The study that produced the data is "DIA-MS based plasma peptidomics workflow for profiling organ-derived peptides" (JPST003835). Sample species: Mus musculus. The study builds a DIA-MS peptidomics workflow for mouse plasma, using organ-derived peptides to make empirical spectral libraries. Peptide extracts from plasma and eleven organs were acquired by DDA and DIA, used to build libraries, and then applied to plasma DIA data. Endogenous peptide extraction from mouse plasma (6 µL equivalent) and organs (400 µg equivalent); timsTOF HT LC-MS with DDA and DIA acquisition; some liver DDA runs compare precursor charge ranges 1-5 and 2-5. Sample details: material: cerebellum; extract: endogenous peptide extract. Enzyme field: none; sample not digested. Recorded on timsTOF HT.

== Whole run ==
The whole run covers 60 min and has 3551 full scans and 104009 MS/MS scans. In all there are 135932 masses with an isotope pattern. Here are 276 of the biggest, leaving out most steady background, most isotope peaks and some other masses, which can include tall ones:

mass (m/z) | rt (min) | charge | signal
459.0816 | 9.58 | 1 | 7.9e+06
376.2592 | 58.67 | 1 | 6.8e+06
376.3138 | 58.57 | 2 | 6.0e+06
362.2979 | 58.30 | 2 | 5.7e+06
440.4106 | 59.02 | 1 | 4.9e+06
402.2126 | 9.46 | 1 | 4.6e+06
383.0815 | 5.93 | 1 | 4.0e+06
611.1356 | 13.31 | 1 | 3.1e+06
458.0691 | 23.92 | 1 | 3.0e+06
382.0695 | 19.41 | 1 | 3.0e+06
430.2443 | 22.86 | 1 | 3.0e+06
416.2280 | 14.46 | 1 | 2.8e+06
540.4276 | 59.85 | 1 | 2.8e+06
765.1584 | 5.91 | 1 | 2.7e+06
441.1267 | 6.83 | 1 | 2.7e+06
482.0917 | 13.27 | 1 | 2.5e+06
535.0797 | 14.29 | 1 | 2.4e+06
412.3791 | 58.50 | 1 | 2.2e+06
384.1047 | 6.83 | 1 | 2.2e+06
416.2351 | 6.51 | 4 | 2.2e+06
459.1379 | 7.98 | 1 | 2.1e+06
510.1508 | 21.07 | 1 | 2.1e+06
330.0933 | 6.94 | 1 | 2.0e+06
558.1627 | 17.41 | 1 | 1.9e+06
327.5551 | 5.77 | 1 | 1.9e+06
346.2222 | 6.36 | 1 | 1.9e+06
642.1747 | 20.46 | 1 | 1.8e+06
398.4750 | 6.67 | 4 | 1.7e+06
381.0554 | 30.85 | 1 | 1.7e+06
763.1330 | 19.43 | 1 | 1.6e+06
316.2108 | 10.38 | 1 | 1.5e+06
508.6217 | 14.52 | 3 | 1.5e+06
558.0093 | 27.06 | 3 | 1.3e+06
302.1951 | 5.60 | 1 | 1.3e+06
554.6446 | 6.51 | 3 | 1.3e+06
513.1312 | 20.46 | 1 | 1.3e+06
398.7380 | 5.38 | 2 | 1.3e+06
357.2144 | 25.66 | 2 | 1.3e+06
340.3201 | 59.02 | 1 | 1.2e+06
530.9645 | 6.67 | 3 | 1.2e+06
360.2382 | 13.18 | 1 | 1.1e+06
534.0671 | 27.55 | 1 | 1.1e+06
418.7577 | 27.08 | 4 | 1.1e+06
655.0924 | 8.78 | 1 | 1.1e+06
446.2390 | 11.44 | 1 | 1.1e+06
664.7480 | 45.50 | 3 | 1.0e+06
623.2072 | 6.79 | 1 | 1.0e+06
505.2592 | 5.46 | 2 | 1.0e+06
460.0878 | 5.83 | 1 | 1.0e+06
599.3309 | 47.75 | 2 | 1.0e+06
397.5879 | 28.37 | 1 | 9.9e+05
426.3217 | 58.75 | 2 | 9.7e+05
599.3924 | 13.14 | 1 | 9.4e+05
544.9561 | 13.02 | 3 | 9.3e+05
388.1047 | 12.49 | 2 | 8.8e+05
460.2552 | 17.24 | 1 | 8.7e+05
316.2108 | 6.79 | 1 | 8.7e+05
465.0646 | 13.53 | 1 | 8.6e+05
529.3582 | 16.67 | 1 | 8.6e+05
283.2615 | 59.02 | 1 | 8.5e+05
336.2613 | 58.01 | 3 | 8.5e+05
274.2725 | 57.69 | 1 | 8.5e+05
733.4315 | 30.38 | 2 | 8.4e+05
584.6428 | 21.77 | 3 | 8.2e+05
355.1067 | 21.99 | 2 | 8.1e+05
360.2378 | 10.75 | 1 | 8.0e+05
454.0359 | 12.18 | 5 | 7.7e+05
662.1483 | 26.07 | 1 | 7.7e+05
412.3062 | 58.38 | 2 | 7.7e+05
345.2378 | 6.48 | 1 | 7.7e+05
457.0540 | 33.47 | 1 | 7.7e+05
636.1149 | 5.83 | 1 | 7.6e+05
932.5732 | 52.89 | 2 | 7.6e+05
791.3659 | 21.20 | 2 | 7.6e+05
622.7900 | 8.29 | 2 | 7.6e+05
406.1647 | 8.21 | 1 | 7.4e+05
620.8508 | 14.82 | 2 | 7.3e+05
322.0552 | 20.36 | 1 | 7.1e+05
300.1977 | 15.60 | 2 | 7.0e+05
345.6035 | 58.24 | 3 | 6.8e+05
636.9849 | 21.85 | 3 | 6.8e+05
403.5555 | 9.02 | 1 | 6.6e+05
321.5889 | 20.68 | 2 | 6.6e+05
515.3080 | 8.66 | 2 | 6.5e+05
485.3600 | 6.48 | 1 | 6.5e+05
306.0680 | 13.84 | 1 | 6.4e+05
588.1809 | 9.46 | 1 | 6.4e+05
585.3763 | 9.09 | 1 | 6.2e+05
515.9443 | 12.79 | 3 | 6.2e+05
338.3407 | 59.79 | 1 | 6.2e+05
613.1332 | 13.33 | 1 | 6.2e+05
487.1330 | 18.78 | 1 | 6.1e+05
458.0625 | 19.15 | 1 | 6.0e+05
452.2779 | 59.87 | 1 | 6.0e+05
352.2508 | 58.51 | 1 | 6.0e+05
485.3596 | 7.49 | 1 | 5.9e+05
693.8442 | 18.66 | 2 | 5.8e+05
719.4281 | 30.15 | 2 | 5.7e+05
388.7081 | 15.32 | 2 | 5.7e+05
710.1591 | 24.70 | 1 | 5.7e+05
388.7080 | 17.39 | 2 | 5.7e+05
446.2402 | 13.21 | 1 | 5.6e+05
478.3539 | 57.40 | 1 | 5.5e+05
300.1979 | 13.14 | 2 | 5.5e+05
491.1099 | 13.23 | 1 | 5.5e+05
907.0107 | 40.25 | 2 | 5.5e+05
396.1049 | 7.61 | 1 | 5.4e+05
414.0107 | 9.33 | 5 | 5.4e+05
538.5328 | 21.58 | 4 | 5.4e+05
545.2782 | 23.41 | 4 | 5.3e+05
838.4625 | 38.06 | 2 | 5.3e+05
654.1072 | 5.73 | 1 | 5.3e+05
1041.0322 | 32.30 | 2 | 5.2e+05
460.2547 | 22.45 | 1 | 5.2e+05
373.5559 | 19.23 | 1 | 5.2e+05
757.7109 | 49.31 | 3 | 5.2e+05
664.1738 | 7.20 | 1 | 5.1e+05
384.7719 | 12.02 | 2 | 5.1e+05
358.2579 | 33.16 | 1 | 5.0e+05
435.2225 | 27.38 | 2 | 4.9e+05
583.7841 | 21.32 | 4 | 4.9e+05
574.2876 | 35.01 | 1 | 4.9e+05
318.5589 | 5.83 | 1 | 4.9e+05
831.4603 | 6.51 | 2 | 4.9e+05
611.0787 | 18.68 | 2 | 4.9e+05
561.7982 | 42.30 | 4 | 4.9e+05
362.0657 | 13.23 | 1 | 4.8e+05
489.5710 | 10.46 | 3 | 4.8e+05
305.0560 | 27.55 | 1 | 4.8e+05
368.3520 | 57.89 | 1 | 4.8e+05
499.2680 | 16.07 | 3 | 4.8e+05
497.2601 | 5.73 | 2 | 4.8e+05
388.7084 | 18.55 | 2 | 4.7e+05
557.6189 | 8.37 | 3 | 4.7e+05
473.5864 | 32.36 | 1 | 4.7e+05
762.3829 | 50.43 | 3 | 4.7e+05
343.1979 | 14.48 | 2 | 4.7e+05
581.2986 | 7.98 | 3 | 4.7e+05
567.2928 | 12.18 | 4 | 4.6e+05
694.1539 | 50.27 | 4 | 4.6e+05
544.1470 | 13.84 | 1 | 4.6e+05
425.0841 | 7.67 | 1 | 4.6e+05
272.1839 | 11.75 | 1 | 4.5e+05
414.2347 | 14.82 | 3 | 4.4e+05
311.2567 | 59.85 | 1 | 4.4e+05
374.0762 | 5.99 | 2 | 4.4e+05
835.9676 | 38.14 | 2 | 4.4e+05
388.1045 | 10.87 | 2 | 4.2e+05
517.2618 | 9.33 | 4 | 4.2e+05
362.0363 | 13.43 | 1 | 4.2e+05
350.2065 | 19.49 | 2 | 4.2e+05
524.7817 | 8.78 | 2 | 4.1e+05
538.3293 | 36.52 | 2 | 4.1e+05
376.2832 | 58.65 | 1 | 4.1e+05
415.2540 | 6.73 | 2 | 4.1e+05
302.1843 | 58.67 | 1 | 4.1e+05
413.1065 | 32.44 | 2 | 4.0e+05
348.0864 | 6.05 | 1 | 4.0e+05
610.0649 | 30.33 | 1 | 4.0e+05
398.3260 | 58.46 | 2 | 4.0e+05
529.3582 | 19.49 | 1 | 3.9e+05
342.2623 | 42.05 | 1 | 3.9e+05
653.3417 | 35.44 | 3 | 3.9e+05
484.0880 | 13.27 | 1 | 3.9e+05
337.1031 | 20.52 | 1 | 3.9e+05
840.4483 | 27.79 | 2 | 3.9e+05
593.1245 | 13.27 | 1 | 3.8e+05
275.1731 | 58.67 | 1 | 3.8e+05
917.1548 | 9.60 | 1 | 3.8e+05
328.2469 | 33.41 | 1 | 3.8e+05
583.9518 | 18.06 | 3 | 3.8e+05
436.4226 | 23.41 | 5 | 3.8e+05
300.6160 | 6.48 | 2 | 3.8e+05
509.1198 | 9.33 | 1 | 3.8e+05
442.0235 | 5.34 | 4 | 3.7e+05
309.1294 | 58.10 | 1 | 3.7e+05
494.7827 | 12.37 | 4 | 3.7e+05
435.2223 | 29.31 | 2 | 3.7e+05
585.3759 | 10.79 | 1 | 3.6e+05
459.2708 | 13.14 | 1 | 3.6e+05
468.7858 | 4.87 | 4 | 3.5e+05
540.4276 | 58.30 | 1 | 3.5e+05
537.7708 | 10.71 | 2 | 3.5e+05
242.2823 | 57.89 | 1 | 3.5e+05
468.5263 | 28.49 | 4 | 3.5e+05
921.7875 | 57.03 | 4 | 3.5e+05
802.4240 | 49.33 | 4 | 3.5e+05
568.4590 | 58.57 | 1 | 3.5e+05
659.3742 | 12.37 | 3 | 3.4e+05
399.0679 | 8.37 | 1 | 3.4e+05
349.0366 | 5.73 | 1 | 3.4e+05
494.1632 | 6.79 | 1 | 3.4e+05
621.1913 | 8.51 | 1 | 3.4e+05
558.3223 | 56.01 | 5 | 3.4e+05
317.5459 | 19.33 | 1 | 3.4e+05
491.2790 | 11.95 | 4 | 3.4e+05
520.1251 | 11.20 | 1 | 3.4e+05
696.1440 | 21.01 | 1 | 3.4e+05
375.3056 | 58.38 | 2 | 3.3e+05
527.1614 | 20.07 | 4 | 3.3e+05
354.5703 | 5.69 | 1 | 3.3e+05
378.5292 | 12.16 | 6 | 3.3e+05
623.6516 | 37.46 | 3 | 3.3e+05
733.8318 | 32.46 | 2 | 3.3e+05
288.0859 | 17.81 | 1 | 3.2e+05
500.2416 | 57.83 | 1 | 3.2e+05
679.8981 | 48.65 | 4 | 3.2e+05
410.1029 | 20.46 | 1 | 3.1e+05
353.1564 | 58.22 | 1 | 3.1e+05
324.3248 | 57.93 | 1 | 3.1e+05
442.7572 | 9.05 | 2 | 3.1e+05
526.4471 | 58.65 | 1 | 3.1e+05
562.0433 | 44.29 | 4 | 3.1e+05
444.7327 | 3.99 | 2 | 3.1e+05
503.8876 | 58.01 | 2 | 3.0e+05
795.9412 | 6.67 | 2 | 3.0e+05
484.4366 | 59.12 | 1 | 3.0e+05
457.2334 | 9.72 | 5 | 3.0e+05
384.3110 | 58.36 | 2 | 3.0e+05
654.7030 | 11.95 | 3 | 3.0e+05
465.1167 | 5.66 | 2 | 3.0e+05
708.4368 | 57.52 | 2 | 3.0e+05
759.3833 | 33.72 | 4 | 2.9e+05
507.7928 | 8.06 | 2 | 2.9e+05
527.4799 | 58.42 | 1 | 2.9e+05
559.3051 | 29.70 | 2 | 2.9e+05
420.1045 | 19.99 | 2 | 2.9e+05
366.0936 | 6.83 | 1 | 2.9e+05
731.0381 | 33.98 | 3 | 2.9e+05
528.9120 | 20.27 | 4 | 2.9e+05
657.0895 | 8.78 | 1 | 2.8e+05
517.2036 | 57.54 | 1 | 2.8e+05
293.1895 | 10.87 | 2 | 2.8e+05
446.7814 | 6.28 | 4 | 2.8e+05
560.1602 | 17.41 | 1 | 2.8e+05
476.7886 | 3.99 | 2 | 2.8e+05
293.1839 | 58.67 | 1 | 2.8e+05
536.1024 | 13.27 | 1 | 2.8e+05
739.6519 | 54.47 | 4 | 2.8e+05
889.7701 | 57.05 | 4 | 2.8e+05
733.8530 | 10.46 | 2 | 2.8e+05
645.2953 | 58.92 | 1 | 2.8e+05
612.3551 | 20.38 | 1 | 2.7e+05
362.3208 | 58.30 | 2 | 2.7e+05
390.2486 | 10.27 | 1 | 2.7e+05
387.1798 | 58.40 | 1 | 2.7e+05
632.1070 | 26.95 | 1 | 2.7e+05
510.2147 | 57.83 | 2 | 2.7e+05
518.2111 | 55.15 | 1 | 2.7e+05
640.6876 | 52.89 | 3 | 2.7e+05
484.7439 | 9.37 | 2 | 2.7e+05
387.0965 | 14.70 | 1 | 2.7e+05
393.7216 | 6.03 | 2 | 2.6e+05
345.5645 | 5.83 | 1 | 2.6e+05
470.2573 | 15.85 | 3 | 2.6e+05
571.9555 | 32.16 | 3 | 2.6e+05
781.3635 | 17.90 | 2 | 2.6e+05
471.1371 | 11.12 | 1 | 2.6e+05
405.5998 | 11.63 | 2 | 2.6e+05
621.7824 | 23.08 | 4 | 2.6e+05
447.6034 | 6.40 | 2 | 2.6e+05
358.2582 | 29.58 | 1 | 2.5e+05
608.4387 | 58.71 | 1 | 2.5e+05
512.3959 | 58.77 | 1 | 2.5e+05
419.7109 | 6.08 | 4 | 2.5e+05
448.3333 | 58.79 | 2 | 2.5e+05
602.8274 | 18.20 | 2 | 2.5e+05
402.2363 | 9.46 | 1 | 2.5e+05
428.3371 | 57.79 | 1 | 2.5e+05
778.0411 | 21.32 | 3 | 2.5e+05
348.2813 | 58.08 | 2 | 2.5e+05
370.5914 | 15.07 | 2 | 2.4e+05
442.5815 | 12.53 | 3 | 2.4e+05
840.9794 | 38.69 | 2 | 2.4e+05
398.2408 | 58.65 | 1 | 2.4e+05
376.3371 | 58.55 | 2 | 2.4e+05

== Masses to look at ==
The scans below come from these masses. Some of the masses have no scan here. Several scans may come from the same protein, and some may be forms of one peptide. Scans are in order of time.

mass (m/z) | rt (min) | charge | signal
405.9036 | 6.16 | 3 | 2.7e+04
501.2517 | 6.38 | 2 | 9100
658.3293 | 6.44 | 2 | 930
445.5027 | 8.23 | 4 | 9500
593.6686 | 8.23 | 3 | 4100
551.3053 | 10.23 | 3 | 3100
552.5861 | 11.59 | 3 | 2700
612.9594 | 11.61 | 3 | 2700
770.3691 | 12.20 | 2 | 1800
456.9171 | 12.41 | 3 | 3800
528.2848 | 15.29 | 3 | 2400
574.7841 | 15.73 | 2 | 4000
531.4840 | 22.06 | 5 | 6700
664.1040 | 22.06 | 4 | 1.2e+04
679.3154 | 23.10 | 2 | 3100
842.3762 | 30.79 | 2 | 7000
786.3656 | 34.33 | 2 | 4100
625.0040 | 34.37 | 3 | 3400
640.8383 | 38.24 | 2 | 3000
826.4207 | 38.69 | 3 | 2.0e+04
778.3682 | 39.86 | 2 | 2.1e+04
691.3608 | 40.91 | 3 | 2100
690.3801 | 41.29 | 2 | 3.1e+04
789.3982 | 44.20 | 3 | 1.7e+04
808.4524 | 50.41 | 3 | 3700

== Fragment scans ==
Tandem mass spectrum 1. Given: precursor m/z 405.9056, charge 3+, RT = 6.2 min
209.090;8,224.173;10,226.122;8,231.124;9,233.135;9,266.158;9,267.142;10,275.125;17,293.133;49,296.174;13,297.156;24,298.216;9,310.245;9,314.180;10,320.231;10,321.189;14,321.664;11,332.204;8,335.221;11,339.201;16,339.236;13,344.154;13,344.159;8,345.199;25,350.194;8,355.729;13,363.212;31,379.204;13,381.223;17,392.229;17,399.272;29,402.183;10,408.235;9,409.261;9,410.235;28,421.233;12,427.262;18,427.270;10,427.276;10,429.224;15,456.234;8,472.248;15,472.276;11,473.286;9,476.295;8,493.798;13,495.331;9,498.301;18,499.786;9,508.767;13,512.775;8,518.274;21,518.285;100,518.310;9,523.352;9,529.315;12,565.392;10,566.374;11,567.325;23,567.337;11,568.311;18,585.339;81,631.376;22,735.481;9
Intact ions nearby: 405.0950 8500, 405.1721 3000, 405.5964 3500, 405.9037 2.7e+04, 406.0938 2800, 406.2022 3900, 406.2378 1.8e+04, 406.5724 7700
Proposed sequence: SAANKLIPKHH 99%
Source protein: Protein RUFY3 (Rufy3, Q9D394)
Fragment ions:
518.285 y4
585.339 b6
293.133 y2
567.325 b6-H2O
631.376 y5
568.311 b6-NH3
275.125 y2-H2O
472.248 b5
493.798 y8^2+
421.233 y3
529.315 y9^2+
427.270 int ANKL
344.159 b4

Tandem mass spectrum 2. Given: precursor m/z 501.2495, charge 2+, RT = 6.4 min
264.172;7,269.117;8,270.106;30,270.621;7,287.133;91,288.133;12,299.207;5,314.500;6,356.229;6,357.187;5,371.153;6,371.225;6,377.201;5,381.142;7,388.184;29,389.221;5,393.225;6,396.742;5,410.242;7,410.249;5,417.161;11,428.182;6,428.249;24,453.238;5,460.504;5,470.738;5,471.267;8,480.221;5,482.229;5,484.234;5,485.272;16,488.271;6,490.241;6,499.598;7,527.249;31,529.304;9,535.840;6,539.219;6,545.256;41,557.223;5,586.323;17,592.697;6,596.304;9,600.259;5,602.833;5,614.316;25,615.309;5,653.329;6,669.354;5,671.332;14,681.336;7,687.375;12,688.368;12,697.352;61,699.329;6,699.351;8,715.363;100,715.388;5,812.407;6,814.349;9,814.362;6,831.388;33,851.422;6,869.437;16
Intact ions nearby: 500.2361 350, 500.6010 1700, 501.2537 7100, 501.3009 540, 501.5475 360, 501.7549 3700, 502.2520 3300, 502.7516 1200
Proposed sequence: GLKEGETPGN 99%
Source protein: Testican-2 (Spock2, Q9ER58)
Fragment ions:
715.363 b7
287.133 y3
697.352 b7-H2O
831.388 y8
270.106 y3-NH3
388.184 y4
614.316 b6
428.249 b4
586.323 a6
869.437 b9
485.272 b5
417.161 int EGET
596.304 b6-H2O
410.242 b4-H2O
851.422 b9-H2O
812.407 b8
371.153 y4-NH3
814.362 y8-NH3
557.223 y6-NH3
299.207 b3

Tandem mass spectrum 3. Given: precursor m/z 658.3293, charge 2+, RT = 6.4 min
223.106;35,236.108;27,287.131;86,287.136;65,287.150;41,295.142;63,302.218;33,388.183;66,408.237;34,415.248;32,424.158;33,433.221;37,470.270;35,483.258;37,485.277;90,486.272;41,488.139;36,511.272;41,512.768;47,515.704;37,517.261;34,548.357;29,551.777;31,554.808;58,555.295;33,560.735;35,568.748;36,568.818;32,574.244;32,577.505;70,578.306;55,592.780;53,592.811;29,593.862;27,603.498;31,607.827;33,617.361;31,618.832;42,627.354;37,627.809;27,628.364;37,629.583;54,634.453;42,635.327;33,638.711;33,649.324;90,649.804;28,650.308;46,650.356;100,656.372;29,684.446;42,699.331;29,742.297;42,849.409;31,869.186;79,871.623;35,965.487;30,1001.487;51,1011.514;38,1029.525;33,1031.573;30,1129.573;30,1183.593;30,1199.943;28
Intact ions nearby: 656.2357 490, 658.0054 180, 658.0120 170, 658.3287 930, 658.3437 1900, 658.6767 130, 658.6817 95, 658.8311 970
Compared with scan 2, the neutral mass is about 314.16 Da heavier. Recurring here: scan 2's y3 and y4. Moved by the same mass: scan 2's b7 to 1029.525 (b10 here), b9 to 1183.593 (b12 here).
Proposed sequence: DAKGLKEGETPGN 99%
Source protein: Testican-2 (Spock2, Q9ER58)
Fragment ions:
649.324 prec-H2O^2+
485.277 b5
388.183 y4
287.136 y3
1001.487 y10
1011.514 b10-H2O
1029.525 b10
574.244 y6
1129.573 y11
1183.593 b12
649.804 prec-NH3^2+

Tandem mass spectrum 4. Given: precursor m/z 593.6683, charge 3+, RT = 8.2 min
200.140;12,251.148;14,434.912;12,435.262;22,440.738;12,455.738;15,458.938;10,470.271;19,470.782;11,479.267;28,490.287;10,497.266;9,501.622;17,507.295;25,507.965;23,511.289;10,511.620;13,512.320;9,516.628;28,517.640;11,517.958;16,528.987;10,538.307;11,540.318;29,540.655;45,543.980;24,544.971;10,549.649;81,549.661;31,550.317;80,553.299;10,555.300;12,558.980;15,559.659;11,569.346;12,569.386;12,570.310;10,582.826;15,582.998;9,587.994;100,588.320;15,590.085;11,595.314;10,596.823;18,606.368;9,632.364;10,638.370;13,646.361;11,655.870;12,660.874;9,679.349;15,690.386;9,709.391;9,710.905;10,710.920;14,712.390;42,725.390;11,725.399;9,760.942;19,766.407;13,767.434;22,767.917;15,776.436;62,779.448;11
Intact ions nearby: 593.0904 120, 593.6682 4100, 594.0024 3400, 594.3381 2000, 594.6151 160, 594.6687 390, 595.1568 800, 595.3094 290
Proposed sequence: NIKNVAKTANKDHLVN 99%
Source protein: Peptidyl-prolyl cis-trans isomerase FKBP3 (Fkbp3, Q62446)
Fragment ions:
587.994 prec-NH3^3+
776.436 y14^2+
712.390 y13^2+
435.262 b8^2+
767.434 y14-H2O^2+
470.271 b4
596.823 y11-H2O^2+
517.958 y14^3+
455.738 y8^2+
767.917 y14-NH3^2+
569.346 b5
200.140 a2
470.782 b9^2+
725.390 y6
646.361 y12-H2O^2+
570.310 y10^2+
709.391 b13-NH3^2+
497.266 y9-H2O^2+

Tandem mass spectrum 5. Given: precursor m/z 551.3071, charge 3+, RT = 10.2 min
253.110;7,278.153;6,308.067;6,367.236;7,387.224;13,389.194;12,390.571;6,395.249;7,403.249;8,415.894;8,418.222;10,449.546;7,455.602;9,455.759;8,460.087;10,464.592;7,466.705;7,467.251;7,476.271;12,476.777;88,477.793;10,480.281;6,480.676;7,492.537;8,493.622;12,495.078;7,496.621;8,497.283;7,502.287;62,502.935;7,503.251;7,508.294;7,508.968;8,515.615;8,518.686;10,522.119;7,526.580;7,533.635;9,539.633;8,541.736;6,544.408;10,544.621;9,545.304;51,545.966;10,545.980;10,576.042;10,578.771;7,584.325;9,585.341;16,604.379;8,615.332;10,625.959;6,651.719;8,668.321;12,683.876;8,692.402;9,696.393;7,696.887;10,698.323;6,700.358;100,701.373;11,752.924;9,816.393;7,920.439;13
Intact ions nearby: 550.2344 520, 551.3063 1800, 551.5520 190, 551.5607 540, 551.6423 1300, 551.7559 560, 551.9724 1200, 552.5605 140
Proposed sequence: ERLSVDYGKKSKLE 99%
Source protein: Tubulin alpha-1A chain (Tuba1a, P68369) (or a close relative)
Fragment ions:
700.358 b6
476.777 y8^2+
545.304 prec-H2O^3+
585.341 b5
920.439 b8
476.271 y4
752.924 b13^2+
683.876 y12^2+
696.393 b12^2+
395.249 y7^2+
508.294 y13^3+

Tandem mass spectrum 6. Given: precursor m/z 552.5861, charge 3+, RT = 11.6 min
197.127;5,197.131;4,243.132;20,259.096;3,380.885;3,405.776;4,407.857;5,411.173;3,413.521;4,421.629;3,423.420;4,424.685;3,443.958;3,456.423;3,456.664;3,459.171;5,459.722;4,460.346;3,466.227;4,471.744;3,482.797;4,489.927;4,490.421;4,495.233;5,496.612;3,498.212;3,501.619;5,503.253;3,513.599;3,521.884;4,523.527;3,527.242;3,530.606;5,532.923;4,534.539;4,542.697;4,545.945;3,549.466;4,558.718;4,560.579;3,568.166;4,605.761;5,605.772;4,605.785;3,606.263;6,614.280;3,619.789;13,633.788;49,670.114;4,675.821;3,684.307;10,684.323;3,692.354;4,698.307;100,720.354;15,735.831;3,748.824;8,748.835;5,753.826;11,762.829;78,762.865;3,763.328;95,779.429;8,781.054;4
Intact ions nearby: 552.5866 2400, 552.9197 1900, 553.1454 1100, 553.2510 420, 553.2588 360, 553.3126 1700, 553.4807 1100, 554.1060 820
Proposed sequence: GGAPGSRHPGGGDYEEL 90%
Source protein: Rab-like protein 6 (Rabl6, Q5U3K5)
Fragment ions:
698.307 b15^2+
763.328 b16^2+ iso1
762.829 b16^2+
633.788 b14^2+
243.132 y2-H2O
720.354 b8
753.826 b16-H2O^2+
466.227 b11^2+
735.831 y14^2+

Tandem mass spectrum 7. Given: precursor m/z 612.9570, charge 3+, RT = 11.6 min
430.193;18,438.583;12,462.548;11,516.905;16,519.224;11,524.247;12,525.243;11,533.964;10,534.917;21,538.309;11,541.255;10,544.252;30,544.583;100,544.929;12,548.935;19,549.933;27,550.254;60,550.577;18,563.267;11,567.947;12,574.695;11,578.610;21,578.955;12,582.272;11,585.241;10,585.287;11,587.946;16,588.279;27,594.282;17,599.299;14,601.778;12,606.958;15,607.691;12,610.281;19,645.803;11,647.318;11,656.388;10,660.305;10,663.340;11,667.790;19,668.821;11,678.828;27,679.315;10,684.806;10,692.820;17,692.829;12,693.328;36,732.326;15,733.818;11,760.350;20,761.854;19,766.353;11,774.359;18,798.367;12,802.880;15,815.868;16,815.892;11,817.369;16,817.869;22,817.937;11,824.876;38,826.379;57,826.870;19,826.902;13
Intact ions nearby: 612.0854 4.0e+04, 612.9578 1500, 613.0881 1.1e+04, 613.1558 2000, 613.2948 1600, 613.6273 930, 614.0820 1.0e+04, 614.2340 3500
Proposed sequence: GKEDAANNYARGHYTIG 98%
Source protein: Tubulin alpha-1A chain (Tuba1a, P68369) (or a close relative)
Fragment ions:
826.379 y15^2+
824.876 b15^2+
817.869 y15-NH3^2+
761.854 y14^2+
774.359 b14^2+
430.193 b4
692.820 b13^2+
815.868 b15-H2O^2+
817.369 y15-H2O^2+
606.958 prec-H2O^3+
647.318 y6
668.821 y12^2+
660.305 y12-NH3^2+

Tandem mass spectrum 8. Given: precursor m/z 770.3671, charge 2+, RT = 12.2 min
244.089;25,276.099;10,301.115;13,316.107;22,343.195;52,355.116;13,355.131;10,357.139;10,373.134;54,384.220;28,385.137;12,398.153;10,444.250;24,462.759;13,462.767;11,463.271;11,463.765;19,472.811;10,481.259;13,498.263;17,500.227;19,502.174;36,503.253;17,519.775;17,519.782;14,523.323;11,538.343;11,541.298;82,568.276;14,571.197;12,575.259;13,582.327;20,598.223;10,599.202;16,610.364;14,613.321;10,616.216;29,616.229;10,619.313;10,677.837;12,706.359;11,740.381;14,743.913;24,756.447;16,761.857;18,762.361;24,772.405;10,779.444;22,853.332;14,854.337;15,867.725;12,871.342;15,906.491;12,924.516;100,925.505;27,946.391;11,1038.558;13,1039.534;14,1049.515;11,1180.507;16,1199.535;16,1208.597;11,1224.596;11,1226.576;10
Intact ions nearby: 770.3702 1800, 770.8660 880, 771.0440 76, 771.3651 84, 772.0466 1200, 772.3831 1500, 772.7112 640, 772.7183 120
Proposed sequence: [Acetyl]-SGEGENPASKPTPVQ 99%
Source protein: Platelet-activating factor acetylhydrolase IB subunit alpha1 (Pafah1b3, Q61205)
Fragment ions:
924.516 y9
541.298 y5
373.134 b4
343.195 y3
502.174 b5
616.216 b6
444.250 y4
762.361 prec-NH3^2+ iso1
582.327 int PASKPT
500.227 b10^2+
761.857 prec-NH3^2+
1180.507 b12-NH3
599.202 b6-NH3
854.337 b9-H2O iso1
871.342 b9
519.782 y10^2+
853.332 b9-H2O
301.115 int GEN
462.759 y9^2+
1038.558 y10
906.491 y9-H2O
355.131 b4-H2O

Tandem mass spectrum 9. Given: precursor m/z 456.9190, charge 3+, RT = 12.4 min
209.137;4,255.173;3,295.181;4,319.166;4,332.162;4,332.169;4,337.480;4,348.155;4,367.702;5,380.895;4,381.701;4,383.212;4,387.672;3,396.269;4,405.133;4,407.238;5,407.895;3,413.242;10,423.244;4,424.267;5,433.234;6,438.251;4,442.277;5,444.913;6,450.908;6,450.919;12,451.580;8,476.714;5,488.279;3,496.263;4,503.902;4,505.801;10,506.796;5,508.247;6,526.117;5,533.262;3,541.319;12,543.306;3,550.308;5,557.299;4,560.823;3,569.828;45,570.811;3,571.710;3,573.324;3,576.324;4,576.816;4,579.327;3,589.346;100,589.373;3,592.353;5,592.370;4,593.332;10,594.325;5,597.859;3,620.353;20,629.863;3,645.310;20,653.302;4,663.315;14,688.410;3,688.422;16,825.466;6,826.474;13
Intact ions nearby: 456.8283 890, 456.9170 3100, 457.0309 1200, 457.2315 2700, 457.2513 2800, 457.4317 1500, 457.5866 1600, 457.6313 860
Proposed sequence: ETGAGKHVPRAVF 99%
Source protein: Tubulin alpha-1A chain (Tuba1a, P68369) (or a close relative)
Fragment ions:
589.346 y5
569.828 y11^2+
620.353 y12^2+
663.315 b7-H2O
541.319 y10^2+
450.919 prec-H2O^3+
505.801 y9^2+
413.242 y7^2+
593.332 b12-H2O^2+
825.466 y7
424.267 int VPRA
332.162 b7-H2O^2+
295.181 y5^2+
381.701 b8-H2O^2+
688.410 y6

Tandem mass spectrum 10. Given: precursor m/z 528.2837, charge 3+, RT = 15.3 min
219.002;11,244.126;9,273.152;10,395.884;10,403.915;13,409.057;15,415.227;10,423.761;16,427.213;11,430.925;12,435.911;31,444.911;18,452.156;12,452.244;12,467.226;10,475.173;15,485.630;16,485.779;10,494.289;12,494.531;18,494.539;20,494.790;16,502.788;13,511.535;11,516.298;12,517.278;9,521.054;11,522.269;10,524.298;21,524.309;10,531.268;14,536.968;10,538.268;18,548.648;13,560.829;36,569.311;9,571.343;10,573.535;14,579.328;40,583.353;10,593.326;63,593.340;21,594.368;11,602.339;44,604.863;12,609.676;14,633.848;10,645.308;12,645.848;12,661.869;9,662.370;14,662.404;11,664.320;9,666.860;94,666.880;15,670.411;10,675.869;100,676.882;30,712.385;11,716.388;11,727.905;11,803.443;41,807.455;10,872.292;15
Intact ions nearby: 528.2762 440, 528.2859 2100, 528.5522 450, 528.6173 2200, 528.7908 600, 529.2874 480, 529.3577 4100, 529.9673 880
Proposed sequence: ETGAGKHVPRAVFVD 90%
Source protein: Tubulin alpha-1A chain (Tuba1a, P68369) (or a close relative)
Fragment ions:
675.869 b13^2+
666.860 b13-H2O^2+
593.326 b12-H2O^2+
602.339 b12^2+
803.443 y7
676.882 y13^2+
716.388 b14-H2O^2+
522.269 prec-H2O^3+
517.278 b10^2+

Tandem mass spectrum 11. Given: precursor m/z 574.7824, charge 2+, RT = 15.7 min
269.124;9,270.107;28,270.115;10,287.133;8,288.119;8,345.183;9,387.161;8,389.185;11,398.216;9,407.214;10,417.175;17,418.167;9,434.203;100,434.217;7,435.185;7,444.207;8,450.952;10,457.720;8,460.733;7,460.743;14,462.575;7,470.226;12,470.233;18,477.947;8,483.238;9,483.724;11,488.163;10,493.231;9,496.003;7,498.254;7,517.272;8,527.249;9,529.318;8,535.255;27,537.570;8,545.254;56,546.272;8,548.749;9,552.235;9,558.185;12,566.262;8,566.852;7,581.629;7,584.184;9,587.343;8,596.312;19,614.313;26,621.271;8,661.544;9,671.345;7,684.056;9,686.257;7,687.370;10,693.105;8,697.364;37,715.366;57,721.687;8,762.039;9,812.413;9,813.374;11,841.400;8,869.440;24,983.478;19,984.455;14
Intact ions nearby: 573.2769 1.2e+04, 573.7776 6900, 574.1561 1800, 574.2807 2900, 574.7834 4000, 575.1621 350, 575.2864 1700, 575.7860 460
Compared with scan 2, the neutral mass is about 147.07 Da heavier. Recurring here: that scan's b6, b7, b8 and b9. Shifted by that mass: that scan's y3 to 434.203 (y4 here), y4 to 535.255 (y5 here).
Proposed sequence: GLKEGETPGNF 98%
Source protein: Testican-2 (Spock2, Q9ER58)
Fragment ions:
434.203 y4
715.366 b7
697.364 b7-H2O
270.107 int GET-H2O
535.255 y5
614.313 b6
869.440 b9
596.312 b6-H2O
983.478 b10
417.175 y4-NH3
483.724 b10-NH3^2+
687.370 a7
269.124 int PGN
483.238 b10-H2O^2+
812.413 b8
546.272 y10^2+
566.262 prec-NH3^2+
288.119 int GET
444.207 int KEGE

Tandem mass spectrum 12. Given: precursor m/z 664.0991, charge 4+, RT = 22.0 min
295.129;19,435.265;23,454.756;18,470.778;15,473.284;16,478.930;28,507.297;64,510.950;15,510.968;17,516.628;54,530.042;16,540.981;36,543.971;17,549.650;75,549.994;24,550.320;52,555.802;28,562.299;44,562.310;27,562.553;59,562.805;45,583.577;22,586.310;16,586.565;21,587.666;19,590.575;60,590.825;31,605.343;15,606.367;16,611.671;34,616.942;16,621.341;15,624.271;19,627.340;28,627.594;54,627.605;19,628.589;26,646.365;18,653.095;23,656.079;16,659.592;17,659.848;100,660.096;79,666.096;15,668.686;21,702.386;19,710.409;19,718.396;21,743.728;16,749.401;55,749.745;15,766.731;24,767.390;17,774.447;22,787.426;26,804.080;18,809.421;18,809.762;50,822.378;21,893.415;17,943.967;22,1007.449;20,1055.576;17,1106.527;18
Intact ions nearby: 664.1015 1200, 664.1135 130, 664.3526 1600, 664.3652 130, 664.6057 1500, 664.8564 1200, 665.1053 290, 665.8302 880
Compared with scan 4, this peptide measures about 874.38 Da heavier. Shared peaks include scan 4's b8^2+ and b9^2+. Moved by the same mass, divided by the ion's charge: that scan's y14^3+ to 809.421 (y21^3+ here).
Proposed sequence: NIKNVAKTANKDHLVNAYNHLFE 99%
Source protein: Peptidyl-prolyl cis-trans isomerase FKBP3 (Fkbp3, Q62446)
Fragment ions:
659.848 prec-NH3^4+
660.096 prec-NH3^4+ iso1
549.650 b15^3+
749.401 b20^3+
516.628 b14^3+
809.762 y21^3+ iso1
478.930 b13^3+
766.731 y20^3+
435.265 b8^2+
774.447 b14^2+
822.378 y6
1007.449 y8
295.129 y2
587.666 b16^3+
1106.527 y9
809.421 y21^3+
659.592 prec-H2O^4+
893.415 y7
470.778 b9^2+

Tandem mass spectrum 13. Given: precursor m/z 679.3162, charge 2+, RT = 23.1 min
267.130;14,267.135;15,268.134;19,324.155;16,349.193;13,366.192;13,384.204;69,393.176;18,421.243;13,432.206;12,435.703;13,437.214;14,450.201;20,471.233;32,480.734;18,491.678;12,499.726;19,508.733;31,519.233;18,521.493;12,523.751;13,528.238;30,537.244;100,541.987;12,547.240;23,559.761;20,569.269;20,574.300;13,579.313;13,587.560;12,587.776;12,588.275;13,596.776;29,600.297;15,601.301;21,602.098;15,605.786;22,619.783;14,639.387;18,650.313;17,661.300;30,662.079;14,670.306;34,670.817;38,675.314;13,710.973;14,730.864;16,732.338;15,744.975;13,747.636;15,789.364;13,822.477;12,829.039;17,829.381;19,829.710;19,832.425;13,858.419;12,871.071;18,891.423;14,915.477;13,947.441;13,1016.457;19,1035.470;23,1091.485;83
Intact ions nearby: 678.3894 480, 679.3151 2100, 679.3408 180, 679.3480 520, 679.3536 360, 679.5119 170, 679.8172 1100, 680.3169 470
Proposed sequence: VFHSFGGGTGSGFT 99%
Source protein: Tubulin alpha-1A chain (Tuba1a, P68369) (or a close relative)
Fragment ions:
537.244 b12-H2O^2+
1091.485 b12
384.204 b3
670.306 prec-H2O^2+
471.233 b4
508.733 b11-H2O^2+
547.240 y12-H2O^2+
450.201 y5-H2O
1016.457 b11-H2O
393.176 y4-H2O
519.233 int FHSF
324.155 y3
600.297 b5-H2O
267.135 y2
732.338 b7
619.783 b13^2+
675.314 b6
947.441 b10
366.192 b3-H2O
789.364 b8

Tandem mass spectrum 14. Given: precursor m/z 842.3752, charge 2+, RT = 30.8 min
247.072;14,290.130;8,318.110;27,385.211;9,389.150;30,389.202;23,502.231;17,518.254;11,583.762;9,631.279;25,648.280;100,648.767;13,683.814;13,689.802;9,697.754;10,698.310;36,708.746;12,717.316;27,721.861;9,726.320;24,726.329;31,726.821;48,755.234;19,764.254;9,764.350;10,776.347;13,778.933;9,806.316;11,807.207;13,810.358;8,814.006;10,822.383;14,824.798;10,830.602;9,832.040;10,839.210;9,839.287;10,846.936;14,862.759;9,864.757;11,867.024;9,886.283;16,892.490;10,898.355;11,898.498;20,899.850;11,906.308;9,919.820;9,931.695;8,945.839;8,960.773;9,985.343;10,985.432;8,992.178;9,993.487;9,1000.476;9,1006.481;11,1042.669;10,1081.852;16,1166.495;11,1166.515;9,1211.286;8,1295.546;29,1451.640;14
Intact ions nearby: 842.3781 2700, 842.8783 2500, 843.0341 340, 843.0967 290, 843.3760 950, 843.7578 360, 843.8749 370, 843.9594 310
Proposed sequence: DMAALEKDYEEVGVD 99%
Source protein: Tubulin alpha-1A chain (Tuba1a, P68369) (or a close relative)
Fragment ions:
648.280 b11^2+
389.150 b4
1295.546 b11
318.110 b3
717.316 b13-H2O^2+
631.279 b6
726.320 b13^2+
389.202 y4
502.231 b5
247.072 b2
1451.640 b13
776.347 y14-NH3^2+
683.814 y12^2+
518.254 y5
1166.495 b10
385.211 int AALE
583.762 b10^2+
810.358 y7
290.130 y3

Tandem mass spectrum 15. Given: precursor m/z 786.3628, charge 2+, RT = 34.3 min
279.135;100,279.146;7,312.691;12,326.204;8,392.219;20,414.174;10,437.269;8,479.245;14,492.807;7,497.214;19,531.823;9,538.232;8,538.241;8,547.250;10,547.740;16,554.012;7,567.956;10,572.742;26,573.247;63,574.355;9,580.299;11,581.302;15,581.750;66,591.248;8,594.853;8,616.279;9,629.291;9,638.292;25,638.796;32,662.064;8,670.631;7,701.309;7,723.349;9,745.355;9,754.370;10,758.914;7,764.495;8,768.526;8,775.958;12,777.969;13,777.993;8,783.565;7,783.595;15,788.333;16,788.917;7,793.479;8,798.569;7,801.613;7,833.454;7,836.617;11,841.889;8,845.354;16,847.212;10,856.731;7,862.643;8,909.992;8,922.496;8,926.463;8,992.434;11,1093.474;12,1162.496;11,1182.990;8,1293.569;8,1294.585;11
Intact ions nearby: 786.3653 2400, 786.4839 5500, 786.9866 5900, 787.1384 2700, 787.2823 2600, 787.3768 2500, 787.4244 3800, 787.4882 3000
Proposed sequence: HSFGGGTGSGFTSLLM[Oxidation] 90%
Source protein: Tubulin alpha-1A chain (Tuba1a, P68369) (or a close relative)
Fragment ions:
279.135 y2
581.750 b13-H2O^2+
638.796 b14-H2O^2+ iso1
638.292 b14-H2O^2+
392.219 y3
845.354 b10
788.333 b9
479.245 y4
1093.474 b12
580.299 y5
992.434 b11
1162.496 b13-H2O
414.174 b10-H2O^2+
1293.569 b14
538.232 b12-H2O^2+
701.309 b8

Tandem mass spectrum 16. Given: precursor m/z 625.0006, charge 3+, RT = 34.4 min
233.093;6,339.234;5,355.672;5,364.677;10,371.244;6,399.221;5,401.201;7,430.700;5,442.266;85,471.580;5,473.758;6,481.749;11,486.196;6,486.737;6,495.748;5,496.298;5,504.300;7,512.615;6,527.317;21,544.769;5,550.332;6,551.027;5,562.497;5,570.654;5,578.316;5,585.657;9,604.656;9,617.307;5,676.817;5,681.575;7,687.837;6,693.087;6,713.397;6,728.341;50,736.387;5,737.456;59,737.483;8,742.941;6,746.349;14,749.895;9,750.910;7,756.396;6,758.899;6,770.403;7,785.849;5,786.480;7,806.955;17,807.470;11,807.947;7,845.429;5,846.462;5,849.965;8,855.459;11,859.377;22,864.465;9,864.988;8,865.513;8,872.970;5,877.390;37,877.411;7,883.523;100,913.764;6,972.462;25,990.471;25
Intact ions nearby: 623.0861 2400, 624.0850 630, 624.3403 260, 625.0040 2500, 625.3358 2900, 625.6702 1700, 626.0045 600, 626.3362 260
Proposed sequence: EMESRIMIPLKTSPLQ 90%
Source protein: Protein NipSnap homolog 2 (Nipsnap2, O55126)
Fragment ions:
883.523 y8
442.266 y8^2+
728.341 b6-H2O
877.390 b7
990.471 b8
972.462 b8-H2O
859.377 b7-H2O
527.317 int PLKTS
806.955 y14^2+
746.349 b6
855.459 b15-NH3^2+
364.677 b6-H2O^2+
749.895 b13-H2O^2+
865.513 y8-H2O
786.480 y7
233.093 a2
758.899 b13^2+
486.737 b8-H2O^2+
495.748 b8^2+
399.221 int TSPL

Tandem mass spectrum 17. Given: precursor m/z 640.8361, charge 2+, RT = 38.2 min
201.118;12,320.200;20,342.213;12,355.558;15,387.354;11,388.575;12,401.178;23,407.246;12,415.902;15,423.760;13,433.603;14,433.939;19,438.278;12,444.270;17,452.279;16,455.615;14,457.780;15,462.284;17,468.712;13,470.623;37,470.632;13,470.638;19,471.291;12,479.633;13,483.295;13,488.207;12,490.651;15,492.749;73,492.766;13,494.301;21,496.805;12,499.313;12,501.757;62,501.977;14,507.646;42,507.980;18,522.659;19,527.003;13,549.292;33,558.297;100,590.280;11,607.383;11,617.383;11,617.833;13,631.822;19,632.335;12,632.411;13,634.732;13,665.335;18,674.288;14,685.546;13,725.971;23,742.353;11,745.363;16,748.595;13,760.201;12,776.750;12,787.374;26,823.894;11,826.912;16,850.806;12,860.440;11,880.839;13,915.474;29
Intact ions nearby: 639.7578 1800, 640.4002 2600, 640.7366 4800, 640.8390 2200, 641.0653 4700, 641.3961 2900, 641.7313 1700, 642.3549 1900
Proposed sequence: REDSWLKSLF 99%
Source protein: Protein NipSnap homolog 2 (Nipsnap2, O55126)
Fragment ions:
558.297 b9^2+
492.749 b8-H2O^2+
501.757 b8^2+
549.292 b9-H2O^2+
915.474 b7
787.374 b6
401.178 b3
494.301 y4
631.822 prec-H2O^2+
674.288 b5
488.207 b4
607.383 y5

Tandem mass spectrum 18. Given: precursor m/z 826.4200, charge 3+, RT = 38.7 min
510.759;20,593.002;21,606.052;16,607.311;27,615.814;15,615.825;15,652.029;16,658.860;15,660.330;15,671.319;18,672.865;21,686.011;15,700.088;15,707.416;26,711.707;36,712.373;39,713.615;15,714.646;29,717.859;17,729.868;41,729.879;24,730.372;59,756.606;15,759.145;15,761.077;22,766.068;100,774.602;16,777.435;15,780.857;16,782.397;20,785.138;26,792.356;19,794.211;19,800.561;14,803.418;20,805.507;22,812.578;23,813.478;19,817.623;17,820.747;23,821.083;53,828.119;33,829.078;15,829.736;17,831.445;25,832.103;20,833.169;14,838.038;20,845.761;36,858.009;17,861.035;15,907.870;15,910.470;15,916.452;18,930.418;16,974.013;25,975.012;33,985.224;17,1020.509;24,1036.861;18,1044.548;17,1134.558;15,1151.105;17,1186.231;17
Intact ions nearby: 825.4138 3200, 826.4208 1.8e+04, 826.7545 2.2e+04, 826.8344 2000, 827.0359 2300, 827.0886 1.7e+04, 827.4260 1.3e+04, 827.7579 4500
Proposed sequence: [Acetyl]-AGRSAVSASSKWLDGFRKWYY 90%
Source protein: Cytochrome b-c1 complex subunit 7 (Uqcrb, Q9D855)
Fragment ions:
730.372 b14^2+ iso1
821.083 prec-NH3^3+ iso1
729.868 b14^2+
607.311 b12-NH3^2+
974.013 b18^2+
820.747 prec-NH3^3+
916.452 b10
1044.548 b11
615.814 b12^2+
1134.558 y8

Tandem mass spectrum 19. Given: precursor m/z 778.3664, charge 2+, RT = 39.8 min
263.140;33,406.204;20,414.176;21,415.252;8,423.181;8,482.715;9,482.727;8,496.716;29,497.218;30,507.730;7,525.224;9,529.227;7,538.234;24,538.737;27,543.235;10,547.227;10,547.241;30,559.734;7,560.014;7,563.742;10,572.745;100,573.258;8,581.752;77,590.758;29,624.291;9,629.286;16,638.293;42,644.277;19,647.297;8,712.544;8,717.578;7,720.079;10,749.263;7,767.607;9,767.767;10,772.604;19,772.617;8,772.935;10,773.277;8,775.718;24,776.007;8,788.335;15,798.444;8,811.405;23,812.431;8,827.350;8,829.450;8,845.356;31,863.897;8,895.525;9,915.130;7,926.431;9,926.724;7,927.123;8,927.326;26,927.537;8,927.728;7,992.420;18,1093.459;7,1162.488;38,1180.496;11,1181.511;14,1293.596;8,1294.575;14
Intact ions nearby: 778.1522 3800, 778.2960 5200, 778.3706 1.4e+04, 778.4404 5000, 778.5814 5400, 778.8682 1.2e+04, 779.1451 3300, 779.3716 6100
Against scan 15, this peptide measures about 15.99 Da lighter. Recurring here: scan 15's b9, b10, b11, b12 and b14. Shifted by that mass: scan 15's y2 to 263.140.
Proposed sequence: HSFGGGTGSGFTSLLM 99%
Source protein: Tubulin alpha-1A chain (Tuba1a, P68369) (or a close relative)
Fragment ions:
581.752 b13-H2O^2+
638.293 b14-H2O^2+
1162.488 b13-H2O
263.140 y2
845.356 b10
497.218 b11^2+ iso1
547.241 b12^2+
590.758 b13^2+
496.716 b11^2+
538.737 b12-H2O^2+ iso1
538.234 b12-H2O^2+
414.176 b10-H2O^2+
644.277 b7
992.420 b11
788.335 b9
1180.496 b13
543.235 b6
525.224 b6-H2O
647.297 b14^2+
1293.596 b14
423.181 b10^2+
827.350 b10-H2O
1093.459 b12

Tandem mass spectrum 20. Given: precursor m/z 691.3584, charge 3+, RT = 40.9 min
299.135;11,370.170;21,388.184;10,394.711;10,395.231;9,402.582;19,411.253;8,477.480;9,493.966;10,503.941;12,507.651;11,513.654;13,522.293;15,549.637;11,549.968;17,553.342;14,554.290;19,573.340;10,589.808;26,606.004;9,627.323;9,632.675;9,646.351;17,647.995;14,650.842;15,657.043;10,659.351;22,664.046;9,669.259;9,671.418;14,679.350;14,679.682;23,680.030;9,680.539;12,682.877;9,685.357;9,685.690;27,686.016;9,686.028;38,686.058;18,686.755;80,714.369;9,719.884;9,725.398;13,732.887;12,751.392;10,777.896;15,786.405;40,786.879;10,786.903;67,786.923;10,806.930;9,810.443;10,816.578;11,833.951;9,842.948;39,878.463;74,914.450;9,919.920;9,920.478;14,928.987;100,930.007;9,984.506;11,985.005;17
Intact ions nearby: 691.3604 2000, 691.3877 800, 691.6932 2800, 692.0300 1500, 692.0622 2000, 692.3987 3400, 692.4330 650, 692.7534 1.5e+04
Proposed sequence: NTTAIAEAWARLDHKFDL 90%
Source protein: Tubulin alpha-1A chain (Tuba1a, P68369) (or a close relative)
Fragment ions:
928.987 y16^2+
878.463 y15^2+
786.903 y13^2+ iso1
786.405 y13^2+
842.948 y14^2+
686.028 prec-NH3^3+ iso1
685.690 prec-NH3^3+
659.351 y5
370.170 b4-H2O
554.290 b6-H2O
522.293 y4
777.896 y13-NH3^2+
650.842 y10^2+
920.478 y16-NH3^2+
299.135 b3-H2O
388.184 b4
685.357 prec-H2O^3+
833.951 y14-H2O^2+

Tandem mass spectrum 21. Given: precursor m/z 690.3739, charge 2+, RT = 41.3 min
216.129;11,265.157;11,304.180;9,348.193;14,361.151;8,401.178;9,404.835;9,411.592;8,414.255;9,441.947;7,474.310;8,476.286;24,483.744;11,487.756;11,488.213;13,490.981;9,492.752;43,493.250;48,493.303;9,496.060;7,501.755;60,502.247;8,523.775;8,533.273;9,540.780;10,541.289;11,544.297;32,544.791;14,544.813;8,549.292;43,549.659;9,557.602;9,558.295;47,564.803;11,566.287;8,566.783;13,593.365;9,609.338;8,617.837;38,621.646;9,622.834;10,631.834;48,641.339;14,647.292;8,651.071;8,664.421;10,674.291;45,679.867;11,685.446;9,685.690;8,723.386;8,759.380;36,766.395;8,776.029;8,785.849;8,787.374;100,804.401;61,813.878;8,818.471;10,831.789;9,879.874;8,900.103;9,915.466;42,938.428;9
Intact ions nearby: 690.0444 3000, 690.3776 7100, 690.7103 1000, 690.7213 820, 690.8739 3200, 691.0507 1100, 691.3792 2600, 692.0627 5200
Against scan 17, the neutral mass is about 99.08 Da heavier. Recurring here: that scan's b3, b4, b5, b6, b7, b8^2+ and b9^2+. Moved by the same mass: that scan's y4 to 593.365 (y5 here).
Proposed sequence: REDSWLKSLFV 99%
Source protein: Protein NipSnap homolog 2 (Nipsnap2, O55126)
Fragment ions:
787.374 b6
501.755 b8^2+
631.834 b10^2+
493.250 b8-NH3^2+
558.295 b9^2+
674.291 b5
492.752 b8-H2O^2+
549.292 b9-H2O^2+
915.466 b7
759.380 a6
476.286 int KSLF
348.193 int SLF
488.213 b4
265.157 y2
622.834 b10-H2O^2+
401.178 b3
593.365 y5

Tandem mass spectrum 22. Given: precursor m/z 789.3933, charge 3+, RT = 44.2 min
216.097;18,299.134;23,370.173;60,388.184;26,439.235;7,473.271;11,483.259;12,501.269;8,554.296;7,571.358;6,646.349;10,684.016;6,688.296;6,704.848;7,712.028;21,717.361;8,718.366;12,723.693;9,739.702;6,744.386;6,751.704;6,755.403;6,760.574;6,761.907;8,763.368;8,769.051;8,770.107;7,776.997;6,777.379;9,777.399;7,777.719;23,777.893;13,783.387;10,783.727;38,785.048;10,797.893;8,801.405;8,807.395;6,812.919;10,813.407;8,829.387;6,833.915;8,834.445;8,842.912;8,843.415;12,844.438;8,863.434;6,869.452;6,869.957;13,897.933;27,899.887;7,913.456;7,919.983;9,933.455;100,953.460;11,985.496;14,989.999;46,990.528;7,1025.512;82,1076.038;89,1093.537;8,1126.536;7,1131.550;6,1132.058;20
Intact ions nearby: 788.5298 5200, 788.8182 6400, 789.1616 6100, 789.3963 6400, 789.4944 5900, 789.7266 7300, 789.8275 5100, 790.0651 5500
Compared with scan 20, the neutral mass is about 294.10 Da heavier. Recurring here: that scan's b4. Moved by the same mass, divided by the ion's charge: that scan's y5 to 953.460 (y7 here), y10^2+ to 797.893 (y12^2+ here), y13^2+ to 933.455 (y15^2+ here), y14^2+ to 989.999 (y16^2+ here), y15^2+ to 1025.512 (y17^2+ here).
Proposed sequence: NTTAIAEAWARLDHKFDLMY 99%
Source protein: Tubulin alpha-1A chain (Tuba1a, P68369) (or a close relative)
Fragment ions:
933.455 y15^2+
1076.038 y18^2+
1025.512 y17^2+
370.173 b4-H2O
989.999 y16^2+
783.727 prec-NH3^3+
897.933 y14^2+
388.184 b4
299.134 b3-H2O
216.097 b2
483.259 b5-H2O
953.460 y7
473.271 a5
783.387 prec-H2O^3+
797.893 y12^2+
501.269 b5
554.296 b6-H2O
913.456 b16^2+
704.848 y11^2+
688.296 y5

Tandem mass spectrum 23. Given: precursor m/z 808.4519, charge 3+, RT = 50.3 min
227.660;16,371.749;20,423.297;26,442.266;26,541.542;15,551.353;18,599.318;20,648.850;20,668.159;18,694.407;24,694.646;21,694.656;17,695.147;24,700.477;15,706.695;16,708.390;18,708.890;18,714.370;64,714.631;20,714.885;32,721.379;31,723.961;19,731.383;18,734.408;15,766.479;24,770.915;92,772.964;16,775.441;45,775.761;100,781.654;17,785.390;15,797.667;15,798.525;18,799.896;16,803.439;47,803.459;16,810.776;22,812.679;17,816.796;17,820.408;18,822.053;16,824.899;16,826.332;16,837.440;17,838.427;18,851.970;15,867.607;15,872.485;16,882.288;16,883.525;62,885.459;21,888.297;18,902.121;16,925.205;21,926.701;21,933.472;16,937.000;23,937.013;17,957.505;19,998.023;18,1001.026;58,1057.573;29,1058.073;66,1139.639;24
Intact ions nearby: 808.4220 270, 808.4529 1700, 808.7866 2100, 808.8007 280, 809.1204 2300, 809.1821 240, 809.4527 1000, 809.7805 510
Compared with scan 16, this peptide measures about 550.35 Da heavier. The peaks in common include that scan's y8 and y8^2+. Shifted by that mass, divided by the ion's charge: scan 16's b8^2+ to 770.915 (b13^2+ here).
Proposed sequence: VPLIQEMESRIMIPLKTSPLQ 90%
Source protein: Protein NipSnap homolog 2 (Nipsnap2, O55126)
Fragment ions:
770.915 b13^2+
1058.073 y18^2+ iso1
714.370 b12^2+
883.525 y8
1001.026 y17^2+
1057.573 y18^2+
423.297 b4
442.266 y8^2+
937.000 y16^2+
648.850 b11^2+
551.353 b5
872.485 y15^2+

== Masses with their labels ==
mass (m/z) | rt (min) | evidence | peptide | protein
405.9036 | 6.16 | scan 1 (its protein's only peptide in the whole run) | SAANKLIPKHH | Rufy3 (rests on one peptide)
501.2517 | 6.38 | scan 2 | GLKEGETPGN | Spock2
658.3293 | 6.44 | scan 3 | DAKGLKEGETPGN | Spock2
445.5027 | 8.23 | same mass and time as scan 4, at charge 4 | NIKNVAKTANKDHLVN | Fkbp3
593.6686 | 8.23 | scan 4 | NIKNVAKTANKDHLVN | Fkbp3
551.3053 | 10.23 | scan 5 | ERLSVDYGKKSKLE | Tuba1a (or a close relative)
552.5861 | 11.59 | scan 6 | GGAPGSRHPGGGDYEEL | Rabl6
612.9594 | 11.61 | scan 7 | GKEDAANNYARGHYTIG | Tuba1a (or a close relative)
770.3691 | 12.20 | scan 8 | [Acetyl]-SGEGENPASKPTPVQ | Pafah1b3
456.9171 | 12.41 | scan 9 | ETGAGKHVPRAVF | Tuba1a (or a close relative)
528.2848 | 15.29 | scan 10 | ETGAGKHVPRAVFVD | Tuba1a (or a close relative)
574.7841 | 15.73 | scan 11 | GLKEGETPGNF | Spock2
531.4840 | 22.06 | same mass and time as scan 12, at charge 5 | NIKNVAKTANKDHLVNAYNHLFE | Fkbp3
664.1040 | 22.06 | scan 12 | NIKNVAKTANKDHLVNAYNHLFE | Fkbp3
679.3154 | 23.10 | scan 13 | VFHSFGGGTGSGFT | Tuba1a (or a close relative)
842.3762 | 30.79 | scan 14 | DMAALEKDYEEVGVD | Tuba1a (or a close relative)
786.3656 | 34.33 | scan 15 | HSFGGGTGSGFTSLLM[Oxidation] | Tuba1a (or a close relative)
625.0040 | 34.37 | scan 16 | EMESRIMIPLKTSPLQ | Nipsnap2
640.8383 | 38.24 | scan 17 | REDSWLKSLF | Nipsnap2
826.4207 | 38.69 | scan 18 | [Acetyl]-AGRSAVSASSKWLDGFRKWYY | Uqcrb
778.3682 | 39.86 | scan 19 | HSFGGGTGSGFTSLLM | Tuba1a (or a close relative)
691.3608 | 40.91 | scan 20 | NTTAIAEAWARLDHKFDL | Tuba1a (or a close relative)
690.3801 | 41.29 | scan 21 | REDSWLKSLFV | Nipsnap2
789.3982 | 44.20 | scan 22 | NTTAIAEAWARLDHKFDLMY | Tuba1a (or a close relative)
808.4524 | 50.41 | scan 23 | VPLIQEMESRIMIPLKTSPLQ | Nipsnap2

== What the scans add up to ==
- Scans 2, 3 and 11: 3 peptides of Testican-2 (Spock2, Q9ER58). These scans cover residues 25-38 of its 423 residues.
- Scans 4 and 12: 2 peptides of Peptidyl-prolyl cis-trans isomerase FKBP3 (Fkbp3, Q62446). These scans cover residues 46-68 of its 224 residues.
- Scans 5, 7, 9, 10, 13, 14, 15, 19, 20 and 22: 9 peptides of Tubulin alpha-1A chain (Tuba1a, P68369). These scans cover residues 55-69, 95-111, 137-168, 380-399 and 424-438 of its 451 residues. Each could also come from a close relative.
- Scans 16, 17, 21 and 23: 4 peptides of Protein NipSnap homolog 2 (Nipsnap2, O55126). These scans cover residues 36-46 and 261-281 of its 281 residues.